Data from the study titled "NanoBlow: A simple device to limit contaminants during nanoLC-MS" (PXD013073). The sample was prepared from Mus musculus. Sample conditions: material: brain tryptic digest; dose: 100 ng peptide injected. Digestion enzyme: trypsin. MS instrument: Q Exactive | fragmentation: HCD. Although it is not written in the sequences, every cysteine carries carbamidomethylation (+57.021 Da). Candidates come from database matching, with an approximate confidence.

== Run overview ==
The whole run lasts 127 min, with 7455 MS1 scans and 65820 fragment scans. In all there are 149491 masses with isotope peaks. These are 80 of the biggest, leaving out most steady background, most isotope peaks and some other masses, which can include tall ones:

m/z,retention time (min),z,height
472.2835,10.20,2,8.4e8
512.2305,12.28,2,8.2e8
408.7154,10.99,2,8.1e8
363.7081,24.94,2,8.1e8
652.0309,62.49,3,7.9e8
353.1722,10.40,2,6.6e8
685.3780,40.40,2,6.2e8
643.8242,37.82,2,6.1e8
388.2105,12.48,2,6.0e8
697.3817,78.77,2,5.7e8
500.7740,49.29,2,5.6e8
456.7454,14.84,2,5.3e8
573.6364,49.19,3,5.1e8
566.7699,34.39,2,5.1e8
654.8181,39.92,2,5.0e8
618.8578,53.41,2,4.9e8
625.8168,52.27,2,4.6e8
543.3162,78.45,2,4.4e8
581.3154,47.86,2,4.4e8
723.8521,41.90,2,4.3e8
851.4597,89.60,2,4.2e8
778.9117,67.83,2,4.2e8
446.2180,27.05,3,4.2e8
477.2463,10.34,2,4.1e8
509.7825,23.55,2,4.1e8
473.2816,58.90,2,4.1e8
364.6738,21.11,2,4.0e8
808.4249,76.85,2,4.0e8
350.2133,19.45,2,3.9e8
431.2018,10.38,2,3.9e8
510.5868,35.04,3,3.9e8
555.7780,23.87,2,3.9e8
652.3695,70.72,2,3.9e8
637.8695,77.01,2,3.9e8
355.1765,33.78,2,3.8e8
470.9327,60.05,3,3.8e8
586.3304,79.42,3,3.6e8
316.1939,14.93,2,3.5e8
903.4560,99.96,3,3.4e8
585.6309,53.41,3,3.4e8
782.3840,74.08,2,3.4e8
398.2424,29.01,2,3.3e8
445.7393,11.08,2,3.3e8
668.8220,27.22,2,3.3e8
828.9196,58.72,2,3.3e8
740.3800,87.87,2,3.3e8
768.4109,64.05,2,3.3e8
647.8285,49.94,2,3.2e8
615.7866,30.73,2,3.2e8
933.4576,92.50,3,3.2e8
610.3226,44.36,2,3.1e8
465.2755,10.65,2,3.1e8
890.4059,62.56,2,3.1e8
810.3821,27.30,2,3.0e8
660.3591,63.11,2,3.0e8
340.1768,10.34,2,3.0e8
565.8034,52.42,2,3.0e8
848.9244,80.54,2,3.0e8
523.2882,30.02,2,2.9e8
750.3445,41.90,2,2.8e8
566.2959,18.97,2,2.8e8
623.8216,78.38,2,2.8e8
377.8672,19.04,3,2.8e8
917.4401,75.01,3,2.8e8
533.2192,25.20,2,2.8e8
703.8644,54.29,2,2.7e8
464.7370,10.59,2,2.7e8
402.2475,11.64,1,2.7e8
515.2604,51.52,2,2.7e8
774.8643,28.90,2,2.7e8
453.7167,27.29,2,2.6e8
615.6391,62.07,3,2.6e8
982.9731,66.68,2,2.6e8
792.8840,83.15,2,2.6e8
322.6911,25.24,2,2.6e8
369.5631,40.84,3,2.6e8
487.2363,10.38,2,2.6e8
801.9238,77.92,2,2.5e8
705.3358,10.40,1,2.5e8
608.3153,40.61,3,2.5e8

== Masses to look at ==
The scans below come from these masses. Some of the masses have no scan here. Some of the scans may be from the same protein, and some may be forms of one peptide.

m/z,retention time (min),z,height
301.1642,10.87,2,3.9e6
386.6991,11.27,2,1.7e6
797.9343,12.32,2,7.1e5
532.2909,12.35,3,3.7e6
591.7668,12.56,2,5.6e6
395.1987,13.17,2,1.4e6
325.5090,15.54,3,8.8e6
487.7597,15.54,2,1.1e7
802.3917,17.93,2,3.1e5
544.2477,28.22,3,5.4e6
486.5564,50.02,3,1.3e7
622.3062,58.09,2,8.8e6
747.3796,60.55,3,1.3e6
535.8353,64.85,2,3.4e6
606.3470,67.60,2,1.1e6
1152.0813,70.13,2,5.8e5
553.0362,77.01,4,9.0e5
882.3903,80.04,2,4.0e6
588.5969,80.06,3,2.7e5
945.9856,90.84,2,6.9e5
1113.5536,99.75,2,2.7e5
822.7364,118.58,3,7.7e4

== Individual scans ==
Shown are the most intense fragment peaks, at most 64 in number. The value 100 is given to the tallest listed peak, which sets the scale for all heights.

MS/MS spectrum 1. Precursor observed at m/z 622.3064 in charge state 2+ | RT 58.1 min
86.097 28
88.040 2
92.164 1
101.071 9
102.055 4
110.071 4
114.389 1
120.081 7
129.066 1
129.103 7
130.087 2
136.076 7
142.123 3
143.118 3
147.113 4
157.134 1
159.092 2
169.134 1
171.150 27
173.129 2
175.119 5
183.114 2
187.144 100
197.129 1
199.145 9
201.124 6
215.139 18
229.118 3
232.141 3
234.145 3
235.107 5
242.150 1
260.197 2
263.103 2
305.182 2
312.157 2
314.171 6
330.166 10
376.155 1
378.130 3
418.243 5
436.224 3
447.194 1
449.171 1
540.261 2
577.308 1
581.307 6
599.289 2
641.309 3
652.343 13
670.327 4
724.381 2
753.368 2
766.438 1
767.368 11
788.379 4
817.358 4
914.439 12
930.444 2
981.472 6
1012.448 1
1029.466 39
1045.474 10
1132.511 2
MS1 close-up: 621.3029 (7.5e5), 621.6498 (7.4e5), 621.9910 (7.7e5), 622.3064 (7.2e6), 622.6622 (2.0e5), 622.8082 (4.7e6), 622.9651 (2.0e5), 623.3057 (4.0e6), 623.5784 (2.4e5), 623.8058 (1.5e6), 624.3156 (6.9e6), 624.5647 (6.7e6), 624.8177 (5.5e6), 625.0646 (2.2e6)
Leading candidate: TIDFDAYSVGR
Conf.: very high, 99%
Protein: Dihydropyrimidinase-related protein 1 (Crmp1, Q6P1J1)
Marked peaks: 86.097 imm. L/I | 88.040 imm. D | 120.081 imm. F | 136.076 imm. Y | 175.119 y1 | 187.144 a2 | 197.129 b2-H2O | 201.124 internal-ID-CO | 215.139 b2 | 229.118 internal-ID | 232.141 y2 | 235.107 internal-AY | 263.103 internal-DF | 312.157 b3-H2O | 330.166 b3 | 378.130 internal-DFD | 418.243 y4 | 449.171 internal-DFDA | 581.307 y5 | 652.343 y6 | 767.368 y7 | 914.439 y8 | 1029.466 y9

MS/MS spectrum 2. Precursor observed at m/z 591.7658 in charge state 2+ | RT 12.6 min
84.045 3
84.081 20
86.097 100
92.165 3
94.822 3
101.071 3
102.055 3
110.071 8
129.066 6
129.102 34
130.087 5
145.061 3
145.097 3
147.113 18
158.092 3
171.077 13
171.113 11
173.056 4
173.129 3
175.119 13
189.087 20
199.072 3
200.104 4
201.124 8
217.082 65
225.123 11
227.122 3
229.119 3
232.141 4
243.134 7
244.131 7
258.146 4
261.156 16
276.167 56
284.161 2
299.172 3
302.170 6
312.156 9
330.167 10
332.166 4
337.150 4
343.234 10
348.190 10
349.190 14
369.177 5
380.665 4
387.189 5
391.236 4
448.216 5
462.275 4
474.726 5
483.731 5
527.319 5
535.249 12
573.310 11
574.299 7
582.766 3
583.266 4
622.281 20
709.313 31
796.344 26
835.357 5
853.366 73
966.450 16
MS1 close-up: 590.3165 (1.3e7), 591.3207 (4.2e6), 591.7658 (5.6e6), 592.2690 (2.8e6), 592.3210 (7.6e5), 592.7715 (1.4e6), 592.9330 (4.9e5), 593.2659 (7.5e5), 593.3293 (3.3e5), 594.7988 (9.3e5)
Leading candidate: TDLGSSSSGDTR
Conf.: very high, 99%
Protein: G protein-regulated inducer of neurite outgrowth 1 (Gprin1, Q3UNH4)
Marked peaks: 86.097 imm. L/I | 145.061 internal-GS | 158.092 y1-NH3 | 171.113 internal-LG | 173.056 internal-GD | 175.119 y1 | 189.087 a2 | 199.072 b2-H2O | 201.124 internal-DL-CO | 217.082 b2 | 229.119 internal-DL | 258.146 internal-LGS | 276.167 y2 | 302.170 a3 | 312.156 b3-H2O | 330.167 b3 | 369.177 b4-H2O | 387.189 b4 | 448.216 y4 | 474.726 y10-H2O^2 | 483.731 y10^2 | 535.249 y5 | 582.766 parent-H2O^2 | 622.281 y6 | 709.313 y7 | 796.344 y8 | 835.357 y9-H2O | 853.366 y9 | 966.450 y10

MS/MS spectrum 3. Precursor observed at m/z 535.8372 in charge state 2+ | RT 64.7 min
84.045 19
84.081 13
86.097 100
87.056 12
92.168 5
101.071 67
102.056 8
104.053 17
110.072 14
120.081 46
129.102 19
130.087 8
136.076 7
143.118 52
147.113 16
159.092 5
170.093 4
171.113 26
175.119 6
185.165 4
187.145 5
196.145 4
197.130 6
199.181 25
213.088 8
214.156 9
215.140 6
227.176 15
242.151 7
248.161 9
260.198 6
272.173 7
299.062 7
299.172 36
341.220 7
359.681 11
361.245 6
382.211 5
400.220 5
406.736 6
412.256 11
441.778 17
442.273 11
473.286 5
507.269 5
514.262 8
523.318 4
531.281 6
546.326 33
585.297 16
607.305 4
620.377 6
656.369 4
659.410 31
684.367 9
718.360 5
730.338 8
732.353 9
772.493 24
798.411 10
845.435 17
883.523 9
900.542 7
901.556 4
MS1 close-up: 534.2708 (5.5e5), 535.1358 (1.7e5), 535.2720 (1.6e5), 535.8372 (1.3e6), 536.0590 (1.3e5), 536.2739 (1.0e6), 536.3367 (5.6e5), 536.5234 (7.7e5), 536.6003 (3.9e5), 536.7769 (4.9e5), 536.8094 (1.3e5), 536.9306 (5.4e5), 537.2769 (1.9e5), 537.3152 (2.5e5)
Leading candidate: GLQILGQTLK
Conf.: very high, 99%
Protein: Potassium voltage-gated channel subfamily A member 1 (Kcna1, P16388) (or a close relative)
Marked peaks: 84.045 imm. Q-NH3 | 84.081 imm. K-NH3 | 86.097 imm. L/I | 101.071 imm. Q | 129.102 y1-H2O | 130.087 y1-NH3 | 143.118 a2 | 147.113 y1 | 171.113 b2 | 187.145 internal-TL-CO | 197.130 internal-TL-H2O | 199.181 internal-IL-CO | 214.156 internal-LQ-CO | 215.140 internal-TL | 227.176 internal-IL | 242.151 internal-LQ | 260.198 y2 | 299.172 b3 | 361.245 y3 | 400.220 internal-LGQT | 412.256 b4 | 441.778 y8-H2O^2 | 546.326 y5 | 659.410 y6 | 772.493 y7 | 883.523 y8-NH3
Likely interfering peptide: ERVEAVNMAEGIIHDTETK/4 at m/z 536.27, with 248.161 y2 | 514.262 b4 | 585.297 b5 | 684.367 b6 | 730.338 y6 | 798.411 b7

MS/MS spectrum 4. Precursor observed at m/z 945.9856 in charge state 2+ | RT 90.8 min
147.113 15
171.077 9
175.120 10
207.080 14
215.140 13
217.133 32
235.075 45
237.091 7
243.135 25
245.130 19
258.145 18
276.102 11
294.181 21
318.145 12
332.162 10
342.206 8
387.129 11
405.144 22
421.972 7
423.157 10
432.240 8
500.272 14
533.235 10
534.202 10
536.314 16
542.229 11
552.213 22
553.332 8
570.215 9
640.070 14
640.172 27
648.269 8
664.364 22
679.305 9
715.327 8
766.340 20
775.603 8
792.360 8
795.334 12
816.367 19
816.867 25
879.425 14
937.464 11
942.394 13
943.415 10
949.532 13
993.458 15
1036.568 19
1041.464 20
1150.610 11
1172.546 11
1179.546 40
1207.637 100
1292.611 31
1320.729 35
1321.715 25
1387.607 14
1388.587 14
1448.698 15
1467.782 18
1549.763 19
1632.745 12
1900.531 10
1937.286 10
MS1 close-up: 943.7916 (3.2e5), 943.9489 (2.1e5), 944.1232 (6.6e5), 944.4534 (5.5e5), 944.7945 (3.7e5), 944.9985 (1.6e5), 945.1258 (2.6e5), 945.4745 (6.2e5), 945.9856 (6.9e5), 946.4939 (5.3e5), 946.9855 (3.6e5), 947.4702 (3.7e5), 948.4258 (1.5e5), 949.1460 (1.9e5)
Leading candidate: ELVTGVLWNLSSCDAVK
Conf.: very high, 99%
Protein: Plakophilin-4 (Pkp4, Q68FH0)
Marked peaks: 147.113 y1 | 215.140 a2 | 243.135 b2 | 258.145 internal-VTG | 342.206 b3 | 432.240 y4 | 500.272 b5 | 679.305 y6 | 766.340 y7 | 879.425 y8 | 937.464 parent-NH3^2 | 993.458 y9 | 1179.546 y10 | 1292.611 y11 | 1448.698 y13 | 1549.763 y14
Likely interfering peptide: M[Oxidation]SSTFIGNSTAIQELFK/2 at m/z 945.47, with 235.075 b2 | 294.181 y2 | 423.157 b4 | 664.364 y5 | 949.532 y8 | 1036.568 y9 | 1150.610 y10 | 1207.637 y11 | 1467.782 y13

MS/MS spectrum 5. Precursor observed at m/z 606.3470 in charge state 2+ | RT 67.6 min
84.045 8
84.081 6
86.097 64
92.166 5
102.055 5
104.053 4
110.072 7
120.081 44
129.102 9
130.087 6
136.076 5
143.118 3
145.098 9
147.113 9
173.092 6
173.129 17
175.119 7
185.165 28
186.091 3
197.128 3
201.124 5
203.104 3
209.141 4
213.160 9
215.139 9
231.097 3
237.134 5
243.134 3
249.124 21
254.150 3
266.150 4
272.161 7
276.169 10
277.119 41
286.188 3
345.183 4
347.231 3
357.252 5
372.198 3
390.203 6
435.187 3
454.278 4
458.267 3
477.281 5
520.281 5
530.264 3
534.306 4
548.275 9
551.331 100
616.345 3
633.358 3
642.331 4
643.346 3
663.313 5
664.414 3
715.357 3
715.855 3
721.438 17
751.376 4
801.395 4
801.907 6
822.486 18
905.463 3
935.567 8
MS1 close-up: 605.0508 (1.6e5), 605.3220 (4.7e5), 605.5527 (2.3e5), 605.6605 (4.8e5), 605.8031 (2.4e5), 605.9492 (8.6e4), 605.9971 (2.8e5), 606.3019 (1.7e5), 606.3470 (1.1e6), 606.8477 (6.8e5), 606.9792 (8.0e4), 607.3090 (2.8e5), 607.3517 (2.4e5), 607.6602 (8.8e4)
Leading candidate: EFLSEKFALK
Conf.: moderate, 70%
Protein: ALX homeobox protein 1 (Alx1, Q8C8B0), if the peptide is right
Marked peaks: 84.045 imm. E-H2O | 84.081 imm. K-NH3 | 86.097 imm. L/I | 102.055 a1 | 120.081 imm. F | 129.102 y1-H2O | 130.087 y1-NH3 | 147.113 y1 | 249.124 a2 | 277.119 b2 | 390.203 b3 | 935.567 y8

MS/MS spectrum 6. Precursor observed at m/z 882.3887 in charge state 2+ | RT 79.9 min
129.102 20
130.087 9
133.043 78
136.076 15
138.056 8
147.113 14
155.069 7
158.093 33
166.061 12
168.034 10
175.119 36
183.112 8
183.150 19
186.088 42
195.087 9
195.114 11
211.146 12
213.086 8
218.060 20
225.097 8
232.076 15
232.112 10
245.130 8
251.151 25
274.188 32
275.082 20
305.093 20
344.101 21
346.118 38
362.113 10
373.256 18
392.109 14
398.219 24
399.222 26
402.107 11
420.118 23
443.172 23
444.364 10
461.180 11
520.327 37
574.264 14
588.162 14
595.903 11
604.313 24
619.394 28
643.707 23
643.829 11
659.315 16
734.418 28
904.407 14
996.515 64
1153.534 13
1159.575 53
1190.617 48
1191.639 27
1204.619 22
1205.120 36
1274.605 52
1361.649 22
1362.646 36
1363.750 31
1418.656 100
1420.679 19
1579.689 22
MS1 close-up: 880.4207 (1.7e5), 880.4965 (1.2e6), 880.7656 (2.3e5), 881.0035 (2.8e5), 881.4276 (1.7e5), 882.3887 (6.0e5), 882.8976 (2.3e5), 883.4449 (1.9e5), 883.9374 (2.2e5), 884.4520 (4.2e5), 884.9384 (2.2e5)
Leading candidate: NACGSDYDFDVFVVR
Conf.: very high, 99%
Protein: NADH dehydrogenase [ubiquinone] flavoprotein 1, mitochondrial (Ndufv1, Q91YT0)
Marked peaks: 133.043 imm. C(cam) | 136.076 imm. Y | 158.093 a2 | 175.119 y1 | 186.088 b2 | 218.060 internal-CG | 232.076 internal-AC | 274.188 y2 | 305.093 internal-CGS | 346.118 b3 | 373.256 y3 | 420.118 internal-CGSD | 520.327 y4 | 619.394 y5 | 734.418 y6 | 996.515 y8 | 1159.575 y9 | 1274.605 y10 | 1361.649 y11 | 1362.646 y11 isotope | 1418.656 y12

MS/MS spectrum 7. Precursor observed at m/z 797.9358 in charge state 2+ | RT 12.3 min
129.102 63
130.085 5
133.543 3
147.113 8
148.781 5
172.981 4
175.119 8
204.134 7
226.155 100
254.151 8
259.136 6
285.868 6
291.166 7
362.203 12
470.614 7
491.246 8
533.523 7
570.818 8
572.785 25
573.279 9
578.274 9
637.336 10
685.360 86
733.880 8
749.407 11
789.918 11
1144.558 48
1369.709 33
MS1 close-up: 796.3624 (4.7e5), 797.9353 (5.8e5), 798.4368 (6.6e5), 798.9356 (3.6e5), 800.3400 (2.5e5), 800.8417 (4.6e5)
Leading candidate: PKPKPNQNLSEASGK
Conf.: very high, 99%
Protein: Synaptopodin (Synpo, Q8CC35)
Marked peaks: 129.102 y1-H2O | 130.085 y1-NH3 | 147.113 y1 | 204.134 y2 | 226.155 b2 | 291.166 y3 | 362.203 y4 | 491.246 y5 | 572.785 y11^2 | 578.274 y6 | 685.360 y13^2 | 749.407 y14^2 | 1144.558 y11 | 1369.709 y13

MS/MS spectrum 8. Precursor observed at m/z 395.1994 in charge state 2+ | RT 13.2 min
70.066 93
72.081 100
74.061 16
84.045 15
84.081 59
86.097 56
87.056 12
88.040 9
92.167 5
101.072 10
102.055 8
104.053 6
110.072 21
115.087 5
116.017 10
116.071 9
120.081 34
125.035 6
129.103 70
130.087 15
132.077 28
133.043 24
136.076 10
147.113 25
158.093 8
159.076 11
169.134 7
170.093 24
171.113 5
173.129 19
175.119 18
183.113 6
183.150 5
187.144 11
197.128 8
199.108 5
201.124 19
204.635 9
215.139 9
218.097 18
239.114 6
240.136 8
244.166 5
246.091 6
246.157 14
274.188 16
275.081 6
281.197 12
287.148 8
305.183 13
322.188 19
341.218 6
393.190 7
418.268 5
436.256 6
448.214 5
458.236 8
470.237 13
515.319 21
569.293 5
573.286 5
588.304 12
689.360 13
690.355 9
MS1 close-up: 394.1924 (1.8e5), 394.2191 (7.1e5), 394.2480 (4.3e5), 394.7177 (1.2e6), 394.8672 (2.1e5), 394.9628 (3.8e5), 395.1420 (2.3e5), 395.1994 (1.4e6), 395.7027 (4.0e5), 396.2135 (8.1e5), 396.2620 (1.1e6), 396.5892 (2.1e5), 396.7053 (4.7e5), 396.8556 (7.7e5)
Leading candidate: NCPISAK
Conf.: very high, 99%
Protein: Microtubule-actin cross-linking factor 1, isoforms 1/2/3/4 (Macf1, Q9QXZ0)
Marked peaks: 70.066 imm. P | 84.081 imm. K-NH3 | 86.097 imm. L/I | 87.056 a1 | 129.103 y1-H2O | 130.087 y1-NH3 | 133.043 imm. C(cam) | 147.113 y1 | 201.124 y2-NH3 | 275.081 b2 | 305.183 y3 | 418.268 y4 | 515.319 y5

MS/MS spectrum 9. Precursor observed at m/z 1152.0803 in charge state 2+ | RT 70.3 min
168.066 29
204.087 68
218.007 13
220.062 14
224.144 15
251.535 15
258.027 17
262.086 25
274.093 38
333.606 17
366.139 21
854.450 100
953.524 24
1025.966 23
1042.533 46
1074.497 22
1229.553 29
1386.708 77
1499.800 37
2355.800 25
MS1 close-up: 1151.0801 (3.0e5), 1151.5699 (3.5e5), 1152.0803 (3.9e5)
Leading candidate: TCPSISSAISSAVTSPPVGNQSR
Conf.: low, 60%
Protein: Calcium-transporting ATPase (Atp2b4, E9Q828), if the peptide is right
Marked peaks: 262.086 b2 | 854.450 y8 | 1042.533 y10 | 1386.708 y14 | 1499.800 y15

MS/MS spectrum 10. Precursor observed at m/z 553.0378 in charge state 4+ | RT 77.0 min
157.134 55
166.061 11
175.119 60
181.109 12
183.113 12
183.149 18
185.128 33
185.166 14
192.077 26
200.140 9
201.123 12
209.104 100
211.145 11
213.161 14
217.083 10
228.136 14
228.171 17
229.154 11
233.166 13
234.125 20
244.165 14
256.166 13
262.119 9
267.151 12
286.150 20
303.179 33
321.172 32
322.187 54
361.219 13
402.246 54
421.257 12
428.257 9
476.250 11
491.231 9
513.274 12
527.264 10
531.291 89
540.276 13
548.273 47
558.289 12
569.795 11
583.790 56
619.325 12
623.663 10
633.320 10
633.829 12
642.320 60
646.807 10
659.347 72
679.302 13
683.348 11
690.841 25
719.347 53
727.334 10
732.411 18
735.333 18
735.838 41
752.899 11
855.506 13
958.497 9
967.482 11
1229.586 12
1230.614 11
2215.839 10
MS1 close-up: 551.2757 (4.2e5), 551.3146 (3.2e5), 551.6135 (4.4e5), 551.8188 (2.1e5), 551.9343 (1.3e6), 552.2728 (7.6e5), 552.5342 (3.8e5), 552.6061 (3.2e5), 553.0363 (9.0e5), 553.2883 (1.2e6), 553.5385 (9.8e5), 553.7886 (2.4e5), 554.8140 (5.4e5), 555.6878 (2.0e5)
Leading candidate: AHLVFDFHQAVDGLQEVQR
Conf.: very high, 99%
Protein: Adenylosuccinate synthetase isozyme 1 (Adss1, P28650)
Marked peaks: 175.119 y1 | 181.109 a2 | 185.166 internal-LV-CO | 200.140 internal-VQ-CO | 209.104 b2 | 213.161 internal-LV | 228.136 internal-VQ | 286.150 y2-NH3 | 303.179 y2 | 321.172 y5-H2O^2 | 322.187 b3 | 402.246 y3 | 421.257 b4 | 513.274 y4-H2O | 531.291 y4 | 548.273 b9^2 | 583.790 b10^2 | 633.320 b11^2 | 642.320 y5-NH3 | 659.347 y5 | 683.348 b6 | 690.841 b12^2 | 719.347 b13^2 | 967.482 b8

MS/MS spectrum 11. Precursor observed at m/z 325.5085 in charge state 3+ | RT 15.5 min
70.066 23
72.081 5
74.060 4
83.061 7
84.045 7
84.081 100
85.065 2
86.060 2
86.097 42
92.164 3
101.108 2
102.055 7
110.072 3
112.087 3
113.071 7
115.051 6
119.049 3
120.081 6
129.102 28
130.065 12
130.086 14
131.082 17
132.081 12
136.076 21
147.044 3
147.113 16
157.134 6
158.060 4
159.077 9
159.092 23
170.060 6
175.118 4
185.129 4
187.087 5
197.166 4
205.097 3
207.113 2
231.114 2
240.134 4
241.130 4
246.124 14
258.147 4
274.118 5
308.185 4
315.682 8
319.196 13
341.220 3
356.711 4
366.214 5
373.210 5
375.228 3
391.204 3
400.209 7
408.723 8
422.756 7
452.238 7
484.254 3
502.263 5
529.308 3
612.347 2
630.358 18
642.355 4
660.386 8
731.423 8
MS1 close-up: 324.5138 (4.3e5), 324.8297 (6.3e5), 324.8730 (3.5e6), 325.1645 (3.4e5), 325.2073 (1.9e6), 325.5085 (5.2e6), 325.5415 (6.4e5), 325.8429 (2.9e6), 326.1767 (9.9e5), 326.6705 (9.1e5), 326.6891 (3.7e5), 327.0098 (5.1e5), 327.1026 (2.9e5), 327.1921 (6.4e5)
Leading candidate: ASWTRPEK
Conf.: very high, 99%
Protein: Neural cell adhesion molecule 1 (Ncam1, A0A0A6YY91)
Marked peaks: 70.066 imm. P | 74.060 y1^2 | 84.045 imm. E-H2O | 84.081 imm. K-NH3 | 101.108 imm. K | 102.055 imm. E | 112.087 imm. R-NH3 | 129.102 y1-H2O | 130.086 y1-NH3 | 131.082 a2 | 147.113 y1 | 159.077 b2 | 159.092 imm. W | 258.147 y2-H2O | 315.682 y5^2 | 373.210 y3 | 400.209 y6-NH3^2 | 408.723 y6^2 | 452.238 y7^2 | 484.254 internal-TRPE | 529.308 y4 | 612.347 y5-H2O | 630.358 y5

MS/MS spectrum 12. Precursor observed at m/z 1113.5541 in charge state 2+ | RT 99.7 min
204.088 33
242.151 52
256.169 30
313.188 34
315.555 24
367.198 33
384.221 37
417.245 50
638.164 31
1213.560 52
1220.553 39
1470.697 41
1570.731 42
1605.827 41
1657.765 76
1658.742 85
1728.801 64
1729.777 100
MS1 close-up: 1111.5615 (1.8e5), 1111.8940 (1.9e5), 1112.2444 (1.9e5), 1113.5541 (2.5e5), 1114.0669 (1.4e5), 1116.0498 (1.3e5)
Leading candidate: LQAALASTQQFQQMFDELR with an M+1 precursor
Conf.: high, 85%
Protein: Microtubule-actin cross-linking factor 1, isoforms 1/2/3/4 (Macf1, Q9QXZ0)
Marked peaks: 242.151 b2 | 313.188 b3 | 367.198 b4-NH3 | 384.221 b4 | 417.245 y3 | 1213.560 y9 | 1570.731 y12 | 1657.765 y13 | 1728.801 y14

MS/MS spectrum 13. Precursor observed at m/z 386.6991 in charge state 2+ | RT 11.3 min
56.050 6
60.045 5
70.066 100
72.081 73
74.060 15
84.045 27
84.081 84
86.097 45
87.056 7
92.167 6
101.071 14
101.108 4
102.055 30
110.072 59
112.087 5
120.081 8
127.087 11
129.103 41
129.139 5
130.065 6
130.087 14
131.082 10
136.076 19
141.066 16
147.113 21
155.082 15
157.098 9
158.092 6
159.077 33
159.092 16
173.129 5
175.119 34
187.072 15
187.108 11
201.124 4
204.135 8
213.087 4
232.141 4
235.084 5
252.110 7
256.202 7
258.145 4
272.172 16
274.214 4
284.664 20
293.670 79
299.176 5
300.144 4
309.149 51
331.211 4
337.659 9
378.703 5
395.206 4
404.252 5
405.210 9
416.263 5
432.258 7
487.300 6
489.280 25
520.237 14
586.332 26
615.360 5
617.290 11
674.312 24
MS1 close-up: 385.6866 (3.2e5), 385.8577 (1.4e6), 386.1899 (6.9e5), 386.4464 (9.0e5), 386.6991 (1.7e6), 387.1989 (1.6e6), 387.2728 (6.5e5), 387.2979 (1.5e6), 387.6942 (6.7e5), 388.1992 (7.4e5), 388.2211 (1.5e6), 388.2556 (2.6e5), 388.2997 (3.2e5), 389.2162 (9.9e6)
Leading candidate: GEPGTVGR
Conf.: high, 90%
Protein: G protein-regulated inducer of neurite outgrowth 1 (Gprin1, Q3UNH4)
Marked peaks: 70.066 imm. P | 72.081 imm. V | 74.060 imm. T | 84.045 imm. E-H2O | 102.055 imm. E | 112.087 imm. R-NH3 | 158.092 y1-NH3 | 159.077 a2 | 175.119 y1 | 187.072 b2 | 232.141 y2 | 258.145 internal-GTV | 284.664 y6-H2O^2 | 293.670 y6^2 | 331.211 y3 | 432.258 y4 | 489.280 y5 | 586.332 y6

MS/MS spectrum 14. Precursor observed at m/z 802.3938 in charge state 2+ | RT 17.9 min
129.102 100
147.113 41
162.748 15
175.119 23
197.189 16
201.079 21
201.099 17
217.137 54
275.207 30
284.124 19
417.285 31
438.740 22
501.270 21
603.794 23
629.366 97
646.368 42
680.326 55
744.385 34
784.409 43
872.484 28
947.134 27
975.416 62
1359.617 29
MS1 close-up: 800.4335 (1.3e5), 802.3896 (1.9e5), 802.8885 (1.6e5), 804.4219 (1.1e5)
Leading candidate: MLGGDEEKDPDAAKK
Conf.: very high, 99%
Protein: Complexin-1 (Cplx1, P63040)
Marked peaks: 129.102 y1-H2O | 147.113 y1 | 217.137 a2 | 275.207 y2 | 284.124 internal-PDA | 417.285 y4 | 501.270 y9^2 | 629.366 y6 | 680.326 y13^2 | 744.385 y7 | 872.484 y8 | 975.416 b9 | 1359.617 y13

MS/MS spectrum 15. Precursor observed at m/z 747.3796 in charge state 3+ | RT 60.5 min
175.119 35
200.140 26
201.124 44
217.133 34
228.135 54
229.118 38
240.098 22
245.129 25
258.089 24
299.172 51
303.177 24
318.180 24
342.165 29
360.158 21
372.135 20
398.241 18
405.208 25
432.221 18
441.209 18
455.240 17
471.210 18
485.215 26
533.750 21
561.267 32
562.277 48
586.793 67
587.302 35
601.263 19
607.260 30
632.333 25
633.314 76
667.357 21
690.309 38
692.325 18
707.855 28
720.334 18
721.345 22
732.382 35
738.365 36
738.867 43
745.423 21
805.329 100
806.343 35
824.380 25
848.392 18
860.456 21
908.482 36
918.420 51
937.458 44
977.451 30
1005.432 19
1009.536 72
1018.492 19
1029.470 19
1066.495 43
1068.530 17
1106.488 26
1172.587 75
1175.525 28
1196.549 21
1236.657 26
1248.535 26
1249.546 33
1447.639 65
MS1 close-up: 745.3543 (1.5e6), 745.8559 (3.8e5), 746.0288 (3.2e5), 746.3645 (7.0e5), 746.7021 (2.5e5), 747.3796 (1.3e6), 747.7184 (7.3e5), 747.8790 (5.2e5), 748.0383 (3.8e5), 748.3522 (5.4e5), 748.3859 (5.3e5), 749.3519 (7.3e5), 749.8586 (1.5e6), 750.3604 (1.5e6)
Leading candidate: NLAVGSPSAAEAPGSAQVAGLCGR
Conf.: high, 90%
Protein: Amyloid beta precursor like protein 1 (Aplp1, Q03157)
Marked peaks: 175.119 y1 | 200.140 a2 | 228.135 b2 | 299.172 b3 | 398.241 b4 | 441.209 internal-PGSAQ | 562.277 y5 | 586.793 y12^2 | 633.314 y6 | 732.382 y7 | 1068.530 b12 | 1172.587 y12

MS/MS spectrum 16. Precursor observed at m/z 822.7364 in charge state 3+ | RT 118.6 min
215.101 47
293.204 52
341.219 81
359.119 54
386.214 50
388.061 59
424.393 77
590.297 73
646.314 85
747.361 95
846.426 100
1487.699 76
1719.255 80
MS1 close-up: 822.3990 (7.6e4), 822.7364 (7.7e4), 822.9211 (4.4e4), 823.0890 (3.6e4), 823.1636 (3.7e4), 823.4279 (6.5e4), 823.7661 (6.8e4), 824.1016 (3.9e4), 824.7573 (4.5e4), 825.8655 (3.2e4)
Leading candidate: NAADM[Oxidation]ILLDDNFASIVTGVEQ[Deamidated]GR
Conf.: low, 55%
Protein: Potassium-transporting ATPase alpha chain 1 (Atp4a, Q64436), if the peptide is right
Marked peaks: 646.314 y6 | 747.361 y7 | 846.426 y8

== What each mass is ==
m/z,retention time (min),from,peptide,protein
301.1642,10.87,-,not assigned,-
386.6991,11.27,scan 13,GEPGTVGR,Gprin1
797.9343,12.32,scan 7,PKPKPNQNLSEASGK,Synpo
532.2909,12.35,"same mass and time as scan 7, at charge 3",PKPKPNQNLSEASGK,Synpo
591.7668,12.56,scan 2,TDLGSSSSGDTR,Gprin1
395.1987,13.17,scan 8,NCPISAK,Macf1
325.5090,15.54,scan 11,ASWTRPEK,Ncam1
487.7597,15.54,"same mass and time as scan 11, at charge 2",ASWTRPEK,Ncam1
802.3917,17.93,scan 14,MLGGDEEKDPDAAKK,Cplx1
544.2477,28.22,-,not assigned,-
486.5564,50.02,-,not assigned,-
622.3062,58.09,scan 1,TIDFDAYSVGR,Crmp1
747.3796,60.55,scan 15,NLAVGSPSAAEAPGSAQVAGLCGR,Aplp1
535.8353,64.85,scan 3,GLQILGQTLK,Kcna1 (or a close relative)
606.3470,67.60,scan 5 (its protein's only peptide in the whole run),EFLSEKFALK (uncertain),"Alx1, if the peptide is right (rests on one peptide)"
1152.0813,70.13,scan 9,TCPSISSAISSAVTSPPVGNQSR (uncertain),"Atp2b4, if the peptide is right"
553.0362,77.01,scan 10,AHLVFDFHQAVDGLQEVQR,Adss1
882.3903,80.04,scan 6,NACGSDYDFDVFVVR,Ndufv1
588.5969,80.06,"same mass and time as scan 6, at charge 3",NACGSDYDFDVFVVR,Ndufv1
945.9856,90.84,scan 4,ELVTGVLWNLSSCDAVK,Pkp4
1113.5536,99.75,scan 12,LQAALASTQQFQQMFDELR with an M+1 precursor,Macf1
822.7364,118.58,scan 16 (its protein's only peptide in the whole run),NAADM[Oxidation]ILLDDNFASIVTGVEQ[Deamidated]GR (uncertain),"Atp4a, if the peptide is right (rests on one peptide)"

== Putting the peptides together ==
- Scans 2 and 13: 2 peptides of G protein-regulated inducer of neurite outgrowth 1 (Gprin1, Q3UNH4). These scans cover residues 146-153 and 428-439 of its 932 residues.
- Scans 8 and 12: 2 peptides of Microtubule-actin cross-linking factor 1, isoforms 1/2/3/4 (Macf1, Q9QXZ0). These scans cover residues 4752-4770 and 4783-4789 of its 7354 residues.